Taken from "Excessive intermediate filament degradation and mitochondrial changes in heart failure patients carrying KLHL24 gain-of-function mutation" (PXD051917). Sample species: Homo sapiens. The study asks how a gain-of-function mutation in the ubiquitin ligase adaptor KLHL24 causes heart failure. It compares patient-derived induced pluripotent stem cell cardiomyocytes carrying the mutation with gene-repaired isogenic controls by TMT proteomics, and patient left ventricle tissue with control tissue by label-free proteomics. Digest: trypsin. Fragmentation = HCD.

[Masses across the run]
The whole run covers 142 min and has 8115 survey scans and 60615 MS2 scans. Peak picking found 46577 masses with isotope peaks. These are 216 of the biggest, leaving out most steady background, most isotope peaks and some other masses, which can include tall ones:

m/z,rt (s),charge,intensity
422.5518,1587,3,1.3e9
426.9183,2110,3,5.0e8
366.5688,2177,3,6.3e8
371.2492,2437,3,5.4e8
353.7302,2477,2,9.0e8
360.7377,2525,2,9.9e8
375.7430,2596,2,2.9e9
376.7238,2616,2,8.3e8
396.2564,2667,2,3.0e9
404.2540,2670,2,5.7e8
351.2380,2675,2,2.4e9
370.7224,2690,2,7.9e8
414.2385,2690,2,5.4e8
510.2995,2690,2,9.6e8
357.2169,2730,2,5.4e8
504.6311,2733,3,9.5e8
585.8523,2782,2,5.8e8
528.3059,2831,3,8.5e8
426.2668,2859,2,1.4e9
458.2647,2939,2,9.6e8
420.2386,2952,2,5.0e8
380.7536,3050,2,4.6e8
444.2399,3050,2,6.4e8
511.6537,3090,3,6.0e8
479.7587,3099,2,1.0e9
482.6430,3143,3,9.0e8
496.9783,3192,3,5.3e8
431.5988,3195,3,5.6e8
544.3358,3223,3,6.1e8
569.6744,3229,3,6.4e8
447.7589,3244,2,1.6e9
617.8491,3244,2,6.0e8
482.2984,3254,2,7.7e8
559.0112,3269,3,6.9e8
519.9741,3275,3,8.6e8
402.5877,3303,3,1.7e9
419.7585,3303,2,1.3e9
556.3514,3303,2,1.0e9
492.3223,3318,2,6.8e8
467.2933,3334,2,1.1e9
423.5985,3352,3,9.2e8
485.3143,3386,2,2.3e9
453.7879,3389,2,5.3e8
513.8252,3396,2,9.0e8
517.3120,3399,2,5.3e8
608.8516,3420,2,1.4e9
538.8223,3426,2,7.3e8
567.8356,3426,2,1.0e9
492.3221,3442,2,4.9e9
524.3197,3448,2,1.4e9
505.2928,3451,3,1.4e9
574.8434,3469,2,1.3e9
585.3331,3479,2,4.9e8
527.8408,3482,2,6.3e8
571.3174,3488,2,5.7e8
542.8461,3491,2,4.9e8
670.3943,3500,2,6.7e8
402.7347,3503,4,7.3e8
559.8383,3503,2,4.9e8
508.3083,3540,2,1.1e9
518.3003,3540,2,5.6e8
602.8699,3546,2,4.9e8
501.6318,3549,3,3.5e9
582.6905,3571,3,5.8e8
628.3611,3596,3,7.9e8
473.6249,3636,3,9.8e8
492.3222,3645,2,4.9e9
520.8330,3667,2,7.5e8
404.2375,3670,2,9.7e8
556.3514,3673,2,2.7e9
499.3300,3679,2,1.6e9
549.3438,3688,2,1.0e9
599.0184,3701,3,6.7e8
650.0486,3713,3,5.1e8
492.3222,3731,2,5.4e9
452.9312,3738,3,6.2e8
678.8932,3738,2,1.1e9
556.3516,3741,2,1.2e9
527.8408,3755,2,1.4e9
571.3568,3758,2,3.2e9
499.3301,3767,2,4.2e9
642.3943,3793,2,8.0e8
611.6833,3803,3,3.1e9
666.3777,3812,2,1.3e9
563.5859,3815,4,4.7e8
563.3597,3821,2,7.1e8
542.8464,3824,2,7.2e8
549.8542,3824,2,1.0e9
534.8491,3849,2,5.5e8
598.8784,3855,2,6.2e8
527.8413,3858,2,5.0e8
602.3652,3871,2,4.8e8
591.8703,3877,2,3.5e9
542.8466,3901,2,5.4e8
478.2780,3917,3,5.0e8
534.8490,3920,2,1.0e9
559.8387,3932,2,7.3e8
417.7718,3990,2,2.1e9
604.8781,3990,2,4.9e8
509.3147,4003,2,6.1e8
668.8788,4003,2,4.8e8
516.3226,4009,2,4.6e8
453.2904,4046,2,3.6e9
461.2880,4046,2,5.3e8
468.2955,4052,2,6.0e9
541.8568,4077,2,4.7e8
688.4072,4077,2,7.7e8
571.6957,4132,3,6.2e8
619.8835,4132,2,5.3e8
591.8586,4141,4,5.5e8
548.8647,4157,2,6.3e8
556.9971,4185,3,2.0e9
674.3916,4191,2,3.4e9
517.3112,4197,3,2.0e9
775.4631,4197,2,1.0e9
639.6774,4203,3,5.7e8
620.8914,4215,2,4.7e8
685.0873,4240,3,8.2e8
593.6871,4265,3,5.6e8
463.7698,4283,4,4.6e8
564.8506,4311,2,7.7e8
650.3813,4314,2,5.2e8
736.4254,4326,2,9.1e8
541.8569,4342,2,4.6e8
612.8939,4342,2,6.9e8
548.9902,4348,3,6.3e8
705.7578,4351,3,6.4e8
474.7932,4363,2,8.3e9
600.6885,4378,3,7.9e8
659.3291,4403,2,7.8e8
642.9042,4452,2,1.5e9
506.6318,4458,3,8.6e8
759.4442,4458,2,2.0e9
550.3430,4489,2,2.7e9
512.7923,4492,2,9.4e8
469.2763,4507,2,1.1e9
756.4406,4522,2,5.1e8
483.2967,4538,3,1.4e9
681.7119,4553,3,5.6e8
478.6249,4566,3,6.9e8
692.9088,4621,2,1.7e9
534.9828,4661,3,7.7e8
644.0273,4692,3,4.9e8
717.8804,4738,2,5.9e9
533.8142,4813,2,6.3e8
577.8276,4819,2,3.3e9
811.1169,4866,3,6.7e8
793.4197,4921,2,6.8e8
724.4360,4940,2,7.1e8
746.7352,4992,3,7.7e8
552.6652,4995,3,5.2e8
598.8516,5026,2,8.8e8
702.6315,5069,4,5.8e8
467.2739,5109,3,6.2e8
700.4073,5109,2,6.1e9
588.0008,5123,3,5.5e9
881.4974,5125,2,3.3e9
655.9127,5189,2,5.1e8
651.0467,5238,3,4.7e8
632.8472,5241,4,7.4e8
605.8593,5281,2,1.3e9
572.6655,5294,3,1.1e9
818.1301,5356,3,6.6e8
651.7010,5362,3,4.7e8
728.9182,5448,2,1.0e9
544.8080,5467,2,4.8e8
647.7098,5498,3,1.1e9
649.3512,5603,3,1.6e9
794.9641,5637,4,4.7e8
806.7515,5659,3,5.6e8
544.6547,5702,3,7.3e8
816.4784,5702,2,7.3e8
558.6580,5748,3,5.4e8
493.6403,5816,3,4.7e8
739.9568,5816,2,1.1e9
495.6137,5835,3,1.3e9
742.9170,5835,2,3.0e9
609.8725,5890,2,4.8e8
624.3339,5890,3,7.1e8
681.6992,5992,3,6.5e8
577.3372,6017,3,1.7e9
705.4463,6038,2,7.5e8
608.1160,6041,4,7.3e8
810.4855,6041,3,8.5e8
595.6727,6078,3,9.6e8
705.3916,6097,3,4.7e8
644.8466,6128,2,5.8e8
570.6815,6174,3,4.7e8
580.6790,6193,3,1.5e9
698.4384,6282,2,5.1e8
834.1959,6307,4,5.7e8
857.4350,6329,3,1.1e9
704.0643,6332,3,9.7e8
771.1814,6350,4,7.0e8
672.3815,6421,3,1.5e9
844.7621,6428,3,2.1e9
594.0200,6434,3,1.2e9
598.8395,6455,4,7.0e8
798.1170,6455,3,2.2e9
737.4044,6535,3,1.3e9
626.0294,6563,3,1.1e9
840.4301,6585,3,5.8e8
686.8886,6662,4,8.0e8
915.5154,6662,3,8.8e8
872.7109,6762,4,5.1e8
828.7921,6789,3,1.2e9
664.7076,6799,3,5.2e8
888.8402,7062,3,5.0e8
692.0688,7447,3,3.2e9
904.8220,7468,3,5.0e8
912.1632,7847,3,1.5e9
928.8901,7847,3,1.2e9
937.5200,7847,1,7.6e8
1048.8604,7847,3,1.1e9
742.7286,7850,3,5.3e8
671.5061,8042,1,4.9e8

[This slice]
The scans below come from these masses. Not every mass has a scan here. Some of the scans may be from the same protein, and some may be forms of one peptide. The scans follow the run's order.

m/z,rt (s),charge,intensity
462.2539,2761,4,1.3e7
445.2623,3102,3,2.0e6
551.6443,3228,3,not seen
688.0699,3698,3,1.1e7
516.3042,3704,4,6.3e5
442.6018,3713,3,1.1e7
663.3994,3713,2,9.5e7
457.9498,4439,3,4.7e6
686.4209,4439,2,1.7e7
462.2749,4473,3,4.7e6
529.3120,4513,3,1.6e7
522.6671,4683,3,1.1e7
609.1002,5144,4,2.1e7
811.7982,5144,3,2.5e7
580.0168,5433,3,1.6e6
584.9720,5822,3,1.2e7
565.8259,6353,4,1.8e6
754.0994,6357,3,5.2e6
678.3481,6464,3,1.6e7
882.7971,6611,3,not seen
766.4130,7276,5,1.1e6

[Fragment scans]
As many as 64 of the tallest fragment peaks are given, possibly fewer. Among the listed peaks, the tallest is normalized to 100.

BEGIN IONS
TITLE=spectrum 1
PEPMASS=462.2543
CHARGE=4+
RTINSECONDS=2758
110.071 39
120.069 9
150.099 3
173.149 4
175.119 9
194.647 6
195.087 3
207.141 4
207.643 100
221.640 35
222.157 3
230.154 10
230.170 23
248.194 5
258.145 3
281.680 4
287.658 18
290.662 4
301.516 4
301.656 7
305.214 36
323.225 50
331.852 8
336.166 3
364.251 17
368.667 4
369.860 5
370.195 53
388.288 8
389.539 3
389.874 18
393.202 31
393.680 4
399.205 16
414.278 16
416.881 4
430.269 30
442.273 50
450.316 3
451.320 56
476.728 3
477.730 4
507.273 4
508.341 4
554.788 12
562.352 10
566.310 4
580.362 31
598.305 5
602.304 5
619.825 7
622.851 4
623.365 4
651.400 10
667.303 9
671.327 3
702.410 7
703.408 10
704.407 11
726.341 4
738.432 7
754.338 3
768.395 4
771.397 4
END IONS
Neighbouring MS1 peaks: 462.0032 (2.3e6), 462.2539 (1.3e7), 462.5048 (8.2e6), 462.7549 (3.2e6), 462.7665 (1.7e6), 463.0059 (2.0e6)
Assigned peaks: 451.32 (y(1) +K[TMTpro]) | 580.36 (y(2) +E) | 442.27 (b(1) +[TMTpro]-H) | 221.64 (b(1)(2+)) | 562.35 (y(2)-H2O) | 281.68 (y(2)-H2O(2+)) | 414.28 (a(1)) | 110.07 (imm(H)) | 305.21 (intact tag)
Candidate sequences:
#1 [TMTpro]-HENETHTLEK[TMTpro] (90%)
Source protein: Ninein (NIN, Q8N4C6)

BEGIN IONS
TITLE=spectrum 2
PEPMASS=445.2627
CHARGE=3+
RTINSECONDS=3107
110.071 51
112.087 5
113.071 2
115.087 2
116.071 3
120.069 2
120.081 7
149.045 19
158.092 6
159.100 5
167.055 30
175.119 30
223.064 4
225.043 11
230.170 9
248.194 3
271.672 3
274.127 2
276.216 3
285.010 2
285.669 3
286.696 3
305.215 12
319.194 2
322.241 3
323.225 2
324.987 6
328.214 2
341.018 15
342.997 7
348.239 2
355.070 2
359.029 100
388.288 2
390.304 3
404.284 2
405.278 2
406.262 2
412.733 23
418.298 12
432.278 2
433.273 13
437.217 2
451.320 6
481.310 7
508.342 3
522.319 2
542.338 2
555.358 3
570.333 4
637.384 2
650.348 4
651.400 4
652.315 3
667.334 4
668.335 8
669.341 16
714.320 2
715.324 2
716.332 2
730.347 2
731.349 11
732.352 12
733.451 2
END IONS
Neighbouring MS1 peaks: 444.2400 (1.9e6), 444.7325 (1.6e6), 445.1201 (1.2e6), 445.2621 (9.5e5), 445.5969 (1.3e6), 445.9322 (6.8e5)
Assigned peaks: none made
Candidate sequences: no confident match

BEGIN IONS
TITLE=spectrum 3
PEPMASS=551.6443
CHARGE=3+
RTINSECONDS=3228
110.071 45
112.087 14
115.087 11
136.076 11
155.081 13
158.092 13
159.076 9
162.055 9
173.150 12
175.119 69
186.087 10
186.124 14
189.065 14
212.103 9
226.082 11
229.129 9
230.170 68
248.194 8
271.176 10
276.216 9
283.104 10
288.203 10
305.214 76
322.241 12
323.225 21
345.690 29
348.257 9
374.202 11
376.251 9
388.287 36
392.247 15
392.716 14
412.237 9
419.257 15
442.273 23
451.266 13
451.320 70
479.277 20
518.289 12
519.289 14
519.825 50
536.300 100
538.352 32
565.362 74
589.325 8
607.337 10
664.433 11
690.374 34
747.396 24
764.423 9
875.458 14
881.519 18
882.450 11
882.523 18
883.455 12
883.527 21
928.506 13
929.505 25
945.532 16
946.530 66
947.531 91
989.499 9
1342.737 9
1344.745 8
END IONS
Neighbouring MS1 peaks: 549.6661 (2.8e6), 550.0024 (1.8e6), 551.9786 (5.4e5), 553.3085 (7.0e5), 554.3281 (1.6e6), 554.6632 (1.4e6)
Assigned peaks: 451.32 (y(1) +K[TMTpro]) | 565.36 (y(2) +N) | 664.43 (y(3) +V) | 392.25 (b(1) +[TMTpro]-S) | 479.28 (b(2) +S) | 536.30 (b(3) +G) | 690.37 (b(5) +PG) | 747.40 (b(6) +G) | 875.46 (b(7) +Q) | 989.50 (b(8) +N) | 946.53 (y(6)-NH3) | 518.29 (b(3)-H2O) | 212.10 (internal GPG) | 305.21 (intact tag)
Candidate sequences:
#1 [TMTpro]-SSGPGGQNVNK[TMTpro] (99%)
Source protein: Large ribosomal subunit protein mL62 (MRPL58, Q14197)

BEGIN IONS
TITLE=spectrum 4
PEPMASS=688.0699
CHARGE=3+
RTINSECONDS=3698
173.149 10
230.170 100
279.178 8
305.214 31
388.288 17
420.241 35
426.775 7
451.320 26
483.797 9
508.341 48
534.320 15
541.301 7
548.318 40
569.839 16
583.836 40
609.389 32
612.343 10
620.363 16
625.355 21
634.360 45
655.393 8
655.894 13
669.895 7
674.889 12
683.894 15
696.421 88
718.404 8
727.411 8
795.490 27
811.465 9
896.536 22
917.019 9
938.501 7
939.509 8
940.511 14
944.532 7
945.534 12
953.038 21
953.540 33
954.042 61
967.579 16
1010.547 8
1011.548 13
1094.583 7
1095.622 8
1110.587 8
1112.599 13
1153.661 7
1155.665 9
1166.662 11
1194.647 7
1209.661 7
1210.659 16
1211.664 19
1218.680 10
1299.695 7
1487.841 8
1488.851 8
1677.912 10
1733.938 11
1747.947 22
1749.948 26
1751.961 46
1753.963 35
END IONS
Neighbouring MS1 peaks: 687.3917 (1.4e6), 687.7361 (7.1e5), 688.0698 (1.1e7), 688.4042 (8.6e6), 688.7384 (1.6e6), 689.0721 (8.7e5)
Assigned peaks: 451.32 (y(1) +K[TMTpro]) | 508.34 (y(2) +G) | 609.39 (y(3) +T) | 696.42 (y(4) +S) | 795.49 (y(5) +V) | 896.54 (y(6) +T) | 967.58 (y(7) +A) | 1210.66 (y(9) +NE) | 420.24 (b(1) +[TMTpro]-D) | 426.78 (b(2)(2+) +K[TMTpro]) | 483.80 (b(3)(2+) +N) | 1095.62 (b(4) +E) | 548.32 (b(4)(2+)) | 1166.66 (b(5) +A) | 583.84 (b(5)(2+)) | 634.36 (b(6)(2+) +T) | 683.89 (b(7)(2+) +V) | 727.41 (b(8)(2+) +S) | 625.36 (b(6)-H2O(2+)) | 674.89 (b(7)-H2O(2+)) | 718.40 (b(8)-H2O(2+)) | 305.21 (intact tag) | 1211.66 (y(9) isotope)
Candidate sequences:
#1 [TMTpro]-DK[TMTpro]NEATVSTGK[TMTpro] (99%)
Source protein: HBS1-like protein (HBS1L, Q9Y450)

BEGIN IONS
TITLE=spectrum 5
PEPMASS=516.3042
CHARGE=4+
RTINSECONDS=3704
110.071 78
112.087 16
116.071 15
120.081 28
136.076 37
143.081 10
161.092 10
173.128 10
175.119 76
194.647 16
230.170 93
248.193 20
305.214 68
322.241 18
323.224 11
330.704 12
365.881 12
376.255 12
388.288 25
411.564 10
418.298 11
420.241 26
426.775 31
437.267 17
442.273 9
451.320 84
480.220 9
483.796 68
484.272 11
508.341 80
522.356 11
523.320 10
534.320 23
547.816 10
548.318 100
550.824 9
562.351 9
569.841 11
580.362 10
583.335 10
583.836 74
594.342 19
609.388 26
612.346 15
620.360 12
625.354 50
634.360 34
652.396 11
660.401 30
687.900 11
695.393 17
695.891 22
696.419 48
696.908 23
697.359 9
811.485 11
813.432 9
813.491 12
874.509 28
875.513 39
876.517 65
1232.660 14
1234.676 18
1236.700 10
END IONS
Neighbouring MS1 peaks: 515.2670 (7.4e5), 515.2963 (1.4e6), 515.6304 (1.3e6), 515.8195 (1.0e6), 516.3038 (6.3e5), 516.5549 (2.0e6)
The same neutral mass as scan 4, in a different charge state and at about the same time. The peaks in common include that scan's b(3)(2+), b(4)(2+), b(5)(2+), b(6)(2+), y(1), y(2), y(3) and y(4).
Assigned peaks: 451.32 (y(1) +K[TMTpro]) | 508.34 (y(2) +G) | 609.39 (y(3) +T) | 696.42 (y(4) +S) | 420.24 (b(1) +[TMTpro]-D) | 426.78 (b(2)(2+) +K[TMTpro]) | 483.80 (b(3)(2+) +N) | 548.32 (b(4)(2+) +E) | 583.84 (b(5)(2+) +A) | 634.36 (b(6)(2+) +T) | 625.35 (b(6)-H2O(2+)) | 305.21 (intact tag)
Candidate sequences:
#1 [TMTpro]-DK[TMTpro]NEATVSTGK[TMTpro] (99%)
Source protein: HBS1-like protein (HBS1L, Q9Y450)

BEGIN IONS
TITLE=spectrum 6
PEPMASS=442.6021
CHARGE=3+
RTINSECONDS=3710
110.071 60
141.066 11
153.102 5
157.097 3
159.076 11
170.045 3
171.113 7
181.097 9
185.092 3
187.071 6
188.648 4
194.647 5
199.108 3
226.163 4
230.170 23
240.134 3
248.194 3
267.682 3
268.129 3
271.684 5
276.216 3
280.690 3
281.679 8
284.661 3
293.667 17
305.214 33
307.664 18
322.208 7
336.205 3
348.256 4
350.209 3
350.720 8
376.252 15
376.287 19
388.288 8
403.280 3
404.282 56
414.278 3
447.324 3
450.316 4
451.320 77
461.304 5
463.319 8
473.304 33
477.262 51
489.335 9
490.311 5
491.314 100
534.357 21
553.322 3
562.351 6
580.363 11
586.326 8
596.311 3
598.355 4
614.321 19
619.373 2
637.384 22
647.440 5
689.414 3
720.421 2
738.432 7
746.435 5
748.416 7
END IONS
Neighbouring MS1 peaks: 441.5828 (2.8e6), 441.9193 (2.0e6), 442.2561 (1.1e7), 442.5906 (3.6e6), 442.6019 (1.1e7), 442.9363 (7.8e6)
Assigned peaks: 451.32 (y(1) +K[TMTpro]) | 226.16 (y(1)(2+)) | 580.36 (y(2) +E) | 637.38 (y(3) +G) | 738.43 (y(4) +T) | 404.28 (b(1) +[TMTpro]-V) | 491.31 (b(2) +S) | 689.41 (b(4) +PT) | 746.44 (b(5) +G) | 562.35 (y(2)-H2O) | 281.68 (y(2)-H2O(2+)) | 619.37 (y(3)-H2O) | 720.42 (y(4)-H2O) | 473.30 (b(2)-H2O) | 376.29 (a(1)) | 463.32 (a(2)) | 141.07 (internal TG-H2O) | 157.10 (internal SP-CO) | 159.08 (internal TG) | 171.11 (internal PT-CO) | 181.10 (internal PT-H2O) | 185.09 (internal SP) | 187.07 (internal GE) | 199.11 (internal PT) | 305.21 (intact tag)
Candidate sequences:
#1 [TMTpro]-VSPTGEK[TMTpro] (99%)
Source protein: NADH dehydrogenase [ubiquinone] iron-sulfur protein 6, mitochondrial (NDUFS6, O75380)

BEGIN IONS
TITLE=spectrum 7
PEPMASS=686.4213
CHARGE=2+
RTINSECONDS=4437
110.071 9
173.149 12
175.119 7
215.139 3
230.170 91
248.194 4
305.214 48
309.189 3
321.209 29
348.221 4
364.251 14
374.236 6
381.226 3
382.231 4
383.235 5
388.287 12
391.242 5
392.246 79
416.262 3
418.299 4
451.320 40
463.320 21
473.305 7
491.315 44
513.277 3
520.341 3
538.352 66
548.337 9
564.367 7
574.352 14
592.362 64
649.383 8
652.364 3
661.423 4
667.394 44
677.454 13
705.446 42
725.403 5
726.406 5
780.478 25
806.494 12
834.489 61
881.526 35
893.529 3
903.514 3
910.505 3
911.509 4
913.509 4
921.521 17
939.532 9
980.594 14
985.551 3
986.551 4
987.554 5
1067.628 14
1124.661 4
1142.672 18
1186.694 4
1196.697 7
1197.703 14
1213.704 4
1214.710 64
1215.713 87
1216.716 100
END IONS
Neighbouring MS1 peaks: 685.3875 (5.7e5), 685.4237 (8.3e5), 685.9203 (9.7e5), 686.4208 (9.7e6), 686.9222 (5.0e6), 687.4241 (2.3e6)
Assigned peaks: 451.32 (y(1) +K[TMTpro]) | 538.35 (y(2) +S) | 667.39 (y(3) +E) | 780.48 (y(4) +L) | 881.53 (y(5) +T) | 980.59 (y(6) +V) | 392.25 (b(1) +[TMTpro]-S) | 491.32 (b(2) +V) | 592.36 (b(3) +T) | 705.45 (b(4) +L) | 834.49 (b(5) +E) | 921.52 (b(6) +S) | 520.34 (y(2)-H2O) | 649.38 (y(3)-H2O) | 382.23 (y(4)-NH3(2+)) | 473.31 (b(2)-H2O) | 574.35 (b(3)-H2O) | 903.51 (b(6)-H2O) | 364.25 (a(1)) | 463.32 (a(2)) | 564.37 (a(3)) | 677.45 (a(4)) | 806.49 (a(5)) | 893.53 (a(6)) | 215.14 (internal TL) | 305.21 (intact tag)
Candidate sequences:
#1 [TMTpro]-SVTLESK[TMTpro] (99%)
Source protein: Small ribosomal subunit protein uS9m (MRPS9, P82933)

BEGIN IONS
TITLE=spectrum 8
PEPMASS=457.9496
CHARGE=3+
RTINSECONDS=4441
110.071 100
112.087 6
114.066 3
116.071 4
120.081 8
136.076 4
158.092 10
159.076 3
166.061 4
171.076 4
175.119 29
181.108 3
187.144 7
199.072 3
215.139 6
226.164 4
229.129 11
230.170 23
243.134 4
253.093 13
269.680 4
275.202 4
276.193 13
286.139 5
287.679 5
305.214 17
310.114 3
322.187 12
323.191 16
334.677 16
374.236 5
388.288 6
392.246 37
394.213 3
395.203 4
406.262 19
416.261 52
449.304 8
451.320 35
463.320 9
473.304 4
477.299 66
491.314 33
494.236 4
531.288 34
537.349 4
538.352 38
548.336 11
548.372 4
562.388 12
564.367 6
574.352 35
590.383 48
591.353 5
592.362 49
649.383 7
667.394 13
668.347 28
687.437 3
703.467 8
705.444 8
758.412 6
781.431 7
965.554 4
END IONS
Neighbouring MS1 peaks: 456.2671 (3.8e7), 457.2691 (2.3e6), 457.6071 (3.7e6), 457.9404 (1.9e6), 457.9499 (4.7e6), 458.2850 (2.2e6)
The same neutral mass as scan 7, at another charge and at about the same time. Shared peaks include that scan's b(1), b(2), b(3), b(4), y(1), y(2) and y(3).
Assigned peaks: 451.32 (y(1) +K[TMTpro]) | 226.16 (y(1)(2+)) | 538.35 (y(2) +S) | 269.68 (y(2)(2+)) | 667.39 (y(3) +E) | 392.25 (b(1) +[TMTpro]-S) | 491.31 (b(2) +V) | 592.36 (b(3) +T) | 705.44 (b(4) +L) | 649.38 (y(3)-H2O) | 473.30 (b(2)-H2O) | 574.35 (b(3)-H2O) | 687.44 (b(4)-H2O) | 463.32 (a(2)) | 564.37 (a(3)) | 305.21 (intact tag)
Candidate sequences:
#1 [TMTpro]-SVTLESK[TMTpro] (99%)
Source protein: Small ribosomal subunit protein uS9m (MRPS9, P82933)

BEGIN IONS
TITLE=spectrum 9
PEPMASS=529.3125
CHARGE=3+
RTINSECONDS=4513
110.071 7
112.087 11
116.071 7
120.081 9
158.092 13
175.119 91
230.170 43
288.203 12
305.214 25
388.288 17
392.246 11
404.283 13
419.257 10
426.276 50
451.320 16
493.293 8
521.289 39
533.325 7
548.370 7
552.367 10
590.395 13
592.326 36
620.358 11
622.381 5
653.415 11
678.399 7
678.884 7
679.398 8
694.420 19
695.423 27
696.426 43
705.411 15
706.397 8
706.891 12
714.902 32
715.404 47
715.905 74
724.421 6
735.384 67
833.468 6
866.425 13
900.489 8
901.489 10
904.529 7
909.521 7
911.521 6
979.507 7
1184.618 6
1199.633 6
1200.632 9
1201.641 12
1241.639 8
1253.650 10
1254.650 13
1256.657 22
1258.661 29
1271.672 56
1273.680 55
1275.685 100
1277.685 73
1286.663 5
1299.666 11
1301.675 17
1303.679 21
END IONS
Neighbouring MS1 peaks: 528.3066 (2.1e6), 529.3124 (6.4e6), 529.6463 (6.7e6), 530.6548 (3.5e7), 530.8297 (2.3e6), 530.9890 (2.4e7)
Assigned peaks: 175.12 (y(1) +R) | 426.28 (y(4)(2+) +IMK[TMTpro]) | 533.33 (y(6)(2+) +DV) | 521.29 (b(2) +[TMTpro]-DT) | 735.38 (b(4) +DV) | 979.51 (b(6) +IM) | 158.09 (y(1)-NH3) | 590.40 (y(2)-NH3) | 392.25 (a(1)) | 493.29 (a(2)) | 112.09 (imm(R-NH3)) | 305.21 (intact tag)
Candidate sequences:
#1 [TMTpro]-DTDVIMK[TMTpro]R (80%)
Source protein: Cyclic GMP-AMP synthase (CGAS, Q8N884), if the peptide is right

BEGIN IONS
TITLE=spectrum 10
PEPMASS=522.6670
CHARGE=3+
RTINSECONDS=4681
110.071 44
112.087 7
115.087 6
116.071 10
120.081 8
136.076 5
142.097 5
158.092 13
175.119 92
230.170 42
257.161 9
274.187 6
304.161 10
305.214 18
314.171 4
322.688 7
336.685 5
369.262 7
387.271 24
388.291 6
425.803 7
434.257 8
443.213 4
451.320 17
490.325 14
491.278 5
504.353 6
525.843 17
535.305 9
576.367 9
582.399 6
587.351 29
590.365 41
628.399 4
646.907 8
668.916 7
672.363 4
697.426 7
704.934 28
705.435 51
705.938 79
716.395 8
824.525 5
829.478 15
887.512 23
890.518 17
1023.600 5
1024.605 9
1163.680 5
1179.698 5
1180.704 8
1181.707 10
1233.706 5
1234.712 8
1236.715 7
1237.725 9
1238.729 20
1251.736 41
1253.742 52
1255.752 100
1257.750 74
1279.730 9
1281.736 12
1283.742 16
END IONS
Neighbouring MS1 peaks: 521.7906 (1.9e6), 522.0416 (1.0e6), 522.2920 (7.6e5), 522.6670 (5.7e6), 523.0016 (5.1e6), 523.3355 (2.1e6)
Assigned peaks: 175.12 (y(1) +R) | 274.19 (y(2) +V) | 387.27 (y(3) +I) | 587.35 (y(5) +AE) | 716.40 (y(6) +E) | 829.48 (y(7) +I) | 369.26 (b(1)(2+) +[TMTpro]-K[TMTpro]) | 425.80 (b(2)(2+) +I) | 490.33 (b(3)(2+) +E) | 525.84 (b(4)(2+) +A) | 590.37 (b(5)(2+) +E) | 646.91 (b(6)(2+) +I) | 158.09 (y(1)-NH3) | 257.16 (y(2)-NH3) | 314.17 (internal IEA) | 443.21 (internal IEAE) | 112.09 (imm(R-NH3)) | 305.21 (intact tag)
Candidate sequences:
#1 [TMTpro]-K[TMTpro]IEAEIVR (99%)
Source protein: Sphingosine-1-phosphate lyase 1 (SGPL1, O95470)

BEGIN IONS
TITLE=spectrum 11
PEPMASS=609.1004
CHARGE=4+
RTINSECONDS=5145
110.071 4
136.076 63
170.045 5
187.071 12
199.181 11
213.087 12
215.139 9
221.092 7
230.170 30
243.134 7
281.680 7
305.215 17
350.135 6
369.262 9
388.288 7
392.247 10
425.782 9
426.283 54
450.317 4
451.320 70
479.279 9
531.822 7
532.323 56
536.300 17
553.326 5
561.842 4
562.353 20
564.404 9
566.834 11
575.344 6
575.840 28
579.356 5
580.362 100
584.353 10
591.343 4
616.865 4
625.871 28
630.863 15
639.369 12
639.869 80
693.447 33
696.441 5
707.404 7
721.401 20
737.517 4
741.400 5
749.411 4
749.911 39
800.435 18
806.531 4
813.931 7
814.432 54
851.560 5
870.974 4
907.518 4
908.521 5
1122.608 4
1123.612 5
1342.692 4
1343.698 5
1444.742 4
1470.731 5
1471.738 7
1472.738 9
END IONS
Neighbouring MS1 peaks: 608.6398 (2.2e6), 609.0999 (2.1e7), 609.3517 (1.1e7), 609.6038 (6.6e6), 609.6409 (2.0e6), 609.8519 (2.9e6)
Assigned peaks: 451.32 (y(1) +K[TMTpro]) | 580.36 (y(2) +E) | 693.45 (y(3) +I) | 806.53 (y(4) +L) | 737.52 (b(1) +[TMTpro]-K[TMTpro]) | 369.26 (b(1)(2+)) | 851.56 (b(2) +N) | 426.28 (b(2)(2+)) | 532.32 (b(4)(2+) +PD) | 575.84 (b(5)(2+) +S) | 639.87 (b(6)(2+) +Q) | 721.40 (b(7)(2+) +Y) | 749.91 (b(8)(2+) +G) | 814.43 (b(9)(2+) +E) | 870.97 (b(10)(2+) +L) | 562.35 (y(2)-H2O) | 281.68 (y(2)-H2O(2+)) | 566.83 (b(5)-H2O(2+)) | 630.86 (b(6)-H2O(2+)) | 741.40 (b(8)-NH3(2+)) | 187.07 (internal GE) | 213.09 (internal PD) | 215.14 (internal EL-CO) | 221.09 (internal YG) | 243.13 (internal EL) | 350.14 (internal YGE) | 136.08 (imm(Y)) | 305.22 (intact tag)
Candidate sequences:
#1 [TMTpro]-K[TMTpro]NPDSQYGELIEK[TMTpro] (99%)
Source protein: UMP-CMP kinase (CMPK1, P30085)

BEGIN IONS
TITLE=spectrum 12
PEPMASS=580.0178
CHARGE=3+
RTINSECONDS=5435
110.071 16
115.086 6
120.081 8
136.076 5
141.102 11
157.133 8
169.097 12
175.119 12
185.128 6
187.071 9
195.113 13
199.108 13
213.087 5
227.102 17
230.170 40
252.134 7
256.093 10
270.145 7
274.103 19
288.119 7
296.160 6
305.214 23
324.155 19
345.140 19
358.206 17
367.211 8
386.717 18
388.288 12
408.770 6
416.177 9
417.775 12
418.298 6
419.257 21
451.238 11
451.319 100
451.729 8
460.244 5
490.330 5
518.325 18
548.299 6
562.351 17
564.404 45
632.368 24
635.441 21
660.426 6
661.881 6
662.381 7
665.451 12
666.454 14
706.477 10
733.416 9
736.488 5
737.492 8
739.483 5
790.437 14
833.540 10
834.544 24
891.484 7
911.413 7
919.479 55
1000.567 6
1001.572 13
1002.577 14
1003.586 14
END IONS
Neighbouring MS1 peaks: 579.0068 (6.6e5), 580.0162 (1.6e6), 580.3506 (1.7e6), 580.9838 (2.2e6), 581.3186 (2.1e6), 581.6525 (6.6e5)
Assigned peaks: 451.32 (y(1) +K[TMTpro]) | 564.40 (y(2) +I) | 635.44 (y(3) +A) | 706.48 (y(4) +A) | 419.26 (b(1) +[TMTpro]-N) | 518.33 (b(2) +V) | 632.37 (b(3) +N) | 733.42 (b(4) +T) | 790.44 (b(5) +G) | 919.48 (b(6) +E) | 490.33 (a(2)) | 891.48 (a(6)) | 288.12 (internal TGE) | 305.21 (intact tag)
Candidate sequences:
#1 [TMTpro]-NVNTGELAAIK[TMTpro] (99%)
Source protein: Mitogen-activated protein kinase kinase kinase kinase 3 (MAP4K3, Q8IVH8)

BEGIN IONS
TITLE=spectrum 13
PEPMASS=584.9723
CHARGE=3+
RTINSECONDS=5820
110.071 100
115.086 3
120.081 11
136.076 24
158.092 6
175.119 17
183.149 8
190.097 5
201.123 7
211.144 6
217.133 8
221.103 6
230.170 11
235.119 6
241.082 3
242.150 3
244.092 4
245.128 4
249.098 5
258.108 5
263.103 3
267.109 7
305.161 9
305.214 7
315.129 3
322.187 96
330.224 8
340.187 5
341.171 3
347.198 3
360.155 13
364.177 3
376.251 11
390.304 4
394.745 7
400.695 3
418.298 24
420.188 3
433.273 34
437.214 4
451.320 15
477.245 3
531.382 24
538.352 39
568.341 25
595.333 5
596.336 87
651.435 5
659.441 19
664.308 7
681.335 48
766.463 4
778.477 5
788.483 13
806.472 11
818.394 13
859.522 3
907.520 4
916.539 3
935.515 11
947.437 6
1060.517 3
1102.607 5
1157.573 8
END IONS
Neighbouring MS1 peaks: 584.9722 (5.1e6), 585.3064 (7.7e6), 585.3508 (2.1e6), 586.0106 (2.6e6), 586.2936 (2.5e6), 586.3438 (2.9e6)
Assigned peaks: 175.12 (y(1) +R) | 322.19 (y(2) +F) | 437.21 (y(3) +D) | 681.34 (y(5) +PF) | 341.17 (y(5)(2+)) | 818.39 (y(6) +H) | 947.44 (y(7) +E) | 1060.52 (y(8) +L) | 1157.57 (y(9) +P) | 376.25 (b(1) +[TMTpro]-A) | 433.27 (b(2) +G) | 596.34 (b(3) +Y) | 806.47 (b(5) +PL) | 935.52 (b(6) +E) | 158.09 (y(1)-NH3) | 305.16 (y(2)-NH3) | 420.19 (y(3)-NH3) | 664.31 (y(5)-NH3) | 400.70 (y(6)-H2O(2+)) | 568.34 (a(3)) | 778.48 (a(5)) | 907.52 (a(6)) | 183.15 (internal PL-CO) | 211.14 (internal PL) | 217.13 (internal PF-CO) | 235.12 (internal HP) | 245.13 (internal PF) | 249.10 (internal EH-H2O) | 263.10 (internal FD) | 267.11 (internal EH) | 340.19 (internal PLE) | 360.16 (internal PFD) | 477.25 (internal PLEH) | 110.07 (imm(H)) | 120.08 (imm(F)) | 136.08 (imm(Y)) | 305.21 (intact tag)
Candidate sequences:
#1 [TMTpro]-AGYPLEHPFDFR (99%)
Source protein: Sphingosine-1-phosphate lyase 1 (SGPL1, O95470)
Likely also present: [TMTpro]-ILQEAGADISK[TMTpro]/3 at m/z 585.02, with 451.32 (y(1)) | 531.38 (b(2)) | 538.35 (y(2)) | 651.44 (y(3)) | 659.44 (b(3)) | 766.46 (y(4)) | 788.48 (b(4)) | 859.52 (b(5)) | 916.54 (b(6)) | 1102.61 (b(8))

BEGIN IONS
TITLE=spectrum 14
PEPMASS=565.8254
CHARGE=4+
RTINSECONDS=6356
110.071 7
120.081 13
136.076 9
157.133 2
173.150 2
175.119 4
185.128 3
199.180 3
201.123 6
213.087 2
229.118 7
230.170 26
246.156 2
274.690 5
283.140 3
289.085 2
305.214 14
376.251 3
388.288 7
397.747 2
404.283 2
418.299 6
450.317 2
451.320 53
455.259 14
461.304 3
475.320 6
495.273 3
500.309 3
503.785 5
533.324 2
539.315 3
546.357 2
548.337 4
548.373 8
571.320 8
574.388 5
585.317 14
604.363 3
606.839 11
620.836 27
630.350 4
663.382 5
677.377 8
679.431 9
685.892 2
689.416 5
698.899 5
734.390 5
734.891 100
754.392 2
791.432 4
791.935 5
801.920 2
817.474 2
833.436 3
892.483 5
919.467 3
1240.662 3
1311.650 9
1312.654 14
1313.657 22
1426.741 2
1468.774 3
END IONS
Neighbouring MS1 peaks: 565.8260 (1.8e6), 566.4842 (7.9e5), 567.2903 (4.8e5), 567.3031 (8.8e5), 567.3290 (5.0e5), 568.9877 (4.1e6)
Assigned peaks: 451.32 (y(1) +K[TMTpro]) | 679.43 (y(3) +ID) | 376.25 (b(1) +[TMTpro]-A) | 539.32 (b(2) +Y) | 397.75 (b(4)(2+) +VR) | 455.26 (b(5)(2+) +D) | 503.79 (b(6)(2+) +P) | 585.32 (b(7)(2+) +Y) | 1240.66 (b(8) +A) | 620.84 (b(8)(2+)) | 677.38 (b(9)(2+) +L) | 1468.77 (b(10) +D) | 734.89 (b(10)(2+)) | 791.43 (b(11)(2+) +L) | 548.34 (y(2)-H2O) | 892.48 (b(5)-NH3) | 495.27 (b(6)-NH3(2+)) | 157.13 (internal AL-CO) | 185.13 (internal AL) | 201.12 (internal LD-CO) | 213.09 (internal DP) | 229.12 (internal LD) | 136.08 (imm(Y)) | 305.21 (intact tag) | 791.94 (b(11)(2+) isotope)
Candidate sequences:
#1 [TMTpro]-AYVRDPYALDLIDK[TMTpro] (99%)
Source protein: Cyclin-dependent kinase 9 (CDK9, P50750)

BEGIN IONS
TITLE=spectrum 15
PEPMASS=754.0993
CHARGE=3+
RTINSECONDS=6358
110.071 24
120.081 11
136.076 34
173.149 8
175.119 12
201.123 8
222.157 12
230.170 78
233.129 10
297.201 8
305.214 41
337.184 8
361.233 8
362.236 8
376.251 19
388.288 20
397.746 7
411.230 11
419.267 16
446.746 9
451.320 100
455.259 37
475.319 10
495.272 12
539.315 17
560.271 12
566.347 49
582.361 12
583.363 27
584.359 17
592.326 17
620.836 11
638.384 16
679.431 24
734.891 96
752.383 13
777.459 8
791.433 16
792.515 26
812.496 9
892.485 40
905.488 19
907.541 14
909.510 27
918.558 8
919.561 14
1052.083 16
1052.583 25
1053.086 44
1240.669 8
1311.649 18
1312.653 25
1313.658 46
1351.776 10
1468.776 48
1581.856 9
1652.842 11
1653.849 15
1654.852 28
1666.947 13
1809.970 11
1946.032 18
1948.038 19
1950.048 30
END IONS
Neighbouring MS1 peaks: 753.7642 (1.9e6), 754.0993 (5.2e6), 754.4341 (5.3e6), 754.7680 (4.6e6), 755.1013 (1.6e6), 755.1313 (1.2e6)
The same neutral mass as scan 14, in a different charge state and at about the same time. Recurring here: scan 14's b(5)(2+), b(8), b(8)(2+), b(10), b(10)(2+), b(11)(2+), y(1) and y(3).
Assigned peaks: 451.32 (y(1) +K[TMTpro]) | 566.35 (y(2) +D) | 679.43 (y(3) +I) | 792.52 (y(4) +L) | 907.54 (y(5) +D) | 1351.78 (y(9)) | 376.25 (b(1) +[TMTpro]-A) | 539.32 (b(2) +Y) | 638.38 (b(3) +V) | 397.75 (b(4)(2+) +R) | 909.51 (b(5) +D) | 455.26 (b(5)(2+)) | 1240.67 (b(8) +PYA) | 620.84 (b(8)(2+)) | 1468.78 (b(10) +LD) | 734.89 (b(10)(2+)) | 1581.86 (b(11) +L) | 791.43 (b(11)(2+)) | 1809.97 (b(13) +ID) | 905.49 (b(13)(2+)) | 777.46 (b(4)-NH3) | 892.49 (b(5)-NH3) | 446.75 (b(5)-NH3(2+)) | 495.27 (b(6)-NH3(2+)) | 560.27 (internal PYALD) | 136.08 (imm(Y)) | 305.21 (intact tag)
Candidate sequences:
#1 [TMTpro]-AYVRDPYALDLIDK[TMTpro] (99%)
Source protein: Cyclin-dependent kinase 9 (CDK9, P50750)

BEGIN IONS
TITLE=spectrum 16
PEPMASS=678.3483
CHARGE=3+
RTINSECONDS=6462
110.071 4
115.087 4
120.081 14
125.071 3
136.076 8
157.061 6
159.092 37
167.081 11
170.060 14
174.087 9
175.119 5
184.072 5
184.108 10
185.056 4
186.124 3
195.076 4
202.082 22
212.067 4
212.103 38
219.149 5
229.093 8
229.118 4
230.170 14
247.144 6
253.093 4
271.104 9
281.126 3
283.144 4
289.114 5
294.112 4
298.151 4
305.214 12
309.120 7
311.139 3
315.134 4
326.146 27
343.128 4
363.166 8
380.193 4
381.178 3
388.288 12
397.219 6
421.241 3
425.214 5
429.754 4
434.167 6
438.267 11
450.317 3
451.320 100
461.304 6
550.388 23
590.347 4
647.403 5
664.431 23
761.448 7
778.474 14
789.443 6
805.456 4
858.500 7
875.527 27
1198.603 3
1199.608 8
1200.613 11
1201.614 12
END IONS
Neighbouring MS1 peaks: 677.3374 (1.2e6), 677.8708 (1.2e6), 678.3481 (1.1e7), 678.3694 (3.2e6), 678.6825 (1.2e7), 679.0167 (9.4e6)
Assigned peaks: none made
Candidate sequences: not identified

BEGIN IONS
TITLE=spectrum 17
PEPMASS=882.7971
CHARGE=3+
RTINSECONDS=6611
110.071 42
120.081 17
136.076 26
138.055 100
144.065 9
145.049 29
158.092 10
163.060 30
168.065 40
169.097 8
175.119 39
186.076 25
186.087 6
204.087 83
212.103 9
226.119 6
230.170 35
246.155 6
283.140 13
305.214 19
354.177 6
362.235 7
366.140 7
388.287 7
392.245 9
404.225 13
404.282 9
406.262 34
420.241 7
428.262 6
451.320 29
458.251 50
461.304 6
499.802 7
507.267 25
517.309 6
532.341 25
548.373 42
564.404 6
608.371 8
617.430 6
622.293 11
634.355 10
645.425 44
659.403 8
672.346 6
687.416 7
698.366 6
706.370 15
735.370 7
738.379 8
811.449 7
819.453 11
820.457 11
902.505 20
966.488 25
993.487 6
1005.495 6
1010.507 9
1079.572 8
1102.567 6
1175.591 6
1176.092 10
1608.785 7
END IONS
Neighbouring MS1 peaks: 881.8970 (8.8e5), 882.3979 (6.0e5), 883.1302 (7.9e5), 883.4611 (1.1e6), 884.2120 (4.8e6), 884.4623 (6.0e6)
Assigned peaks: 451.32 (y(1) +K[TMTpro]) | 548.37 (y(2) +P) | 392.25 (b(1) +[TMTpro]-S) | 738.38 (b(5)) | 966.49 (b(7) +LD) | 1079.57 (b(8) +L) | 659.40 (y(3)-NH3) | 110.07 (imm(H)) | 120.08 (imm(F)) | 136.08 (imm(Y)) | 305.21 (intact tag)
Candidate sequences:
#1 [TMTpro]-SMGGTLDLYSIDEHFQPK[TMTpro] (90%)
Source protein: Prolyl 3-hydroxylase OGFOD1 (OGFOD1, Q8N543)

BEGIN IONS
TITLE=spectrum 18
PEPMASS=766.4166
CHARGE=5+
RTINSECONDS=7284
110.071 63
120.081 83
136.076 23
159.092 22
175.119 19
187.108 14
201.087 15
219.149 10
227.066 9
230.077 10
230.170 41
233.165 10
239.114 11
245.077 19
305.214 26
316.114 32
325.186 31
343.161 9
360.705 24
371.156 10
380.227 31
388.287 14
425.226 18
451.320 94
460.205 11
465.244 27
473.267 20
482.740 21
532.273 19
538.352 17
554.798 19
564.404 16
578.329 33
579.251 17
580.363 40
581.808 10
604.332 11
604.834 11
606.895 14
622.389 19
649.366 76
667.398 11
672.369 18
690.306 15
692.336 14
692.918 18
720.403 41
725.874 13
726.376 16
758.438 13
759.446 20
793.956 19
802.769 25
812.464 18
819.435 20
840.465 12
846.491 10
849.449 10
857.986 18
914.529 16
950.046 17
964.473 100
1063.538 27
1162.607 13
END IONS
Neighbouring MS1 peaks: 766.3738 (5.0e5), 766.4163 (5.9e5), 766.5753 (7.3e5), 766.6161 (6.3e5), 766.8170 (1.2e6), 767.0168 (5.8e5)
Assigned peaks: 451.32 (y(1) +K[TMTpro]) | 538.35 (y(2) +S) | 667.40 (y(3) +E) | 606.90 (y(5)(2+) +K[TMTpro]I) | 692.92 (y(7)(2+) +GD) | 758.44 (y(8)(2+) +M) | 793.96 (y(9)(2+) +A) | 857.99 (y(10)(2+) +Q) | 914.53 (y(11)(2+) +I) | 950.05 (y(12)(2+) +A) | 802.77 (y(17)(3+)) | 840.47 (y(18)(3+) +I) | 465.24 (b(1) +[TMTpro]-C[Carbamidomethyl]) | 578.33 (b(2) +L) | 649.37 (b(3) +A) | 720.40 (b(4) +A) | 849.45 (b(5) +E) | 964.47 (b(6) +D) | 1063.54 (b(7) +V) | 1162.61 (b(8) +V) | 201.09 (internal AE) | 227.07 (internal ED-H2O) | 239.11 (internal TH) | 245.08 (internal ED) | 316.11 (internal AED) | 371.16 (internal GPDT) | 110.07 (imm(H)) | 120.08 (imm(F)) | 305.21 (intact tag)
Candidate sequences:
#1 [TMTpro]-C[Carbamidomethyl]LAAEDVVFIGPDTHAIQAMGDK[TMTpro]IESK[TMTpro] (99%)
Source protein: Propionyl-CoA carboxylase alpha chain, mitochondrial (PCCA, P05165)

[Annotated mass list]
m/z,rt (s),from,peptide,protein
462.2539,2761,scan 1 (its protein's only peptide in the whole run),[TMTpro]-HENETHTLEK[TMTpro],NIN (rests on one peptide)
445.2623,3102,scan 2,unlabelled,-
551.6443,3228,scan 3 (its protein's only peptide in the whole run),[TMTpro]-SSGPGGQNVNK[TMTpro],MRPL58 (rests on one peptide)
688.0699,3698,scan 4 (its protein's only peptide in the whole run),[TMTpro]-DK[TMTpro]NEATVSTGK[TMTpro],HBS1L (rests on one peptide)
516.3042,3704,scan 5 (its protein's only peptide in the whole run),[TMTpro]-DK[TMTpro]NEATVSTGK[TMTpro],HBS1L (rests on one peptide)
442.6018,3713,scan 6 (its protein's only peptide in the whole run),[TMTpro]-VSPTGEK[TMTpro],NDUFS6 (rests on one peptide)
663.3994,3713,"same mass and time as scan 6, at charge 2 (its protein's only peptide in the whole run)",[TMTpro]-VSPTGEK[TMTpro],NDUFS6 (rests on one peptide)
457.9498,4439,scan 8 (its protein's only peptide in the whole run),[TMTpro]-SVTLESK[TMTpro],MRPS9 (rests on one peptide)
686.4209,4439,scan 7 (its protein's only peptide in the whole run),[TMTpro]-SVTLESK[TMTpro],MRPS9 (rests on one peptide)
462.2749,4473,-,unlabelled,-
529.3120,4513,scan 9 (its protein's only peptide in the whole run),[TMTpro]-DTDVIMK[TMTpro]R (uncertain),"CGAS, if the peptide is right (rests on one peptide)"
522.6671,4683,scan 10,[TMTpro]-K[TMTpro]IEAEIVR,SGPL1
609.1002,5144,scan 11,[TMTpro]-K[TMTpro]NPDSQYGELIEK[TMTpro],CMPK1
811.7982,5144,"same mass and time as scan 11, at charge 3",[TMTpro]-K[TMTpro]NPDSQYGELIEK[TMTpro],CMPK1
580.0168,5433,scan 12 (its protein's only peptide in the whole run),[TMTpro]-NVNTGELAAIK[TMTpro],MAP4K3 (rests on one peptide)
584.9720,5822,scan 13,[TMTpro]-AGYPLEHPFDFR,SGPL1
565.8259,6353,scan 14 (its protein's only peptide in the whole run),[TMTpro]-AYVRDPYALDLIDK[TMTpro],CDK9 (rests on one peptide)
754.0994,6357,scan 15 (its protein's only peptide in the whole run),[TMTpro]-AYVRDPYALDLIDK[TMTpro],CDK9 (rests on one peptide)
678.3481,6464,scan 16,unlabelled,-
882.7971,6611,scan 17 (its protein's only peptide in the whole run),[TMTpro]-SMGGTLDLYSIDEHFQPK[TMTpro],OGFOD1 (rests on one peptide)
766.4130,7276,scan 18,[TMTpro]-C[Carbamidomethyl]LAAEDVVFIGPDTHAIQAMGDK[TMTpro]IESK[TMTpro],PCCA

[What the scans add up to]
- Scans 10 and 13: 2 peptides of Sphingosine-1-phosphate lyase 1 (SGPL1, O95470). These scans cover residues 183-190 and 329-340 of its 568 residues.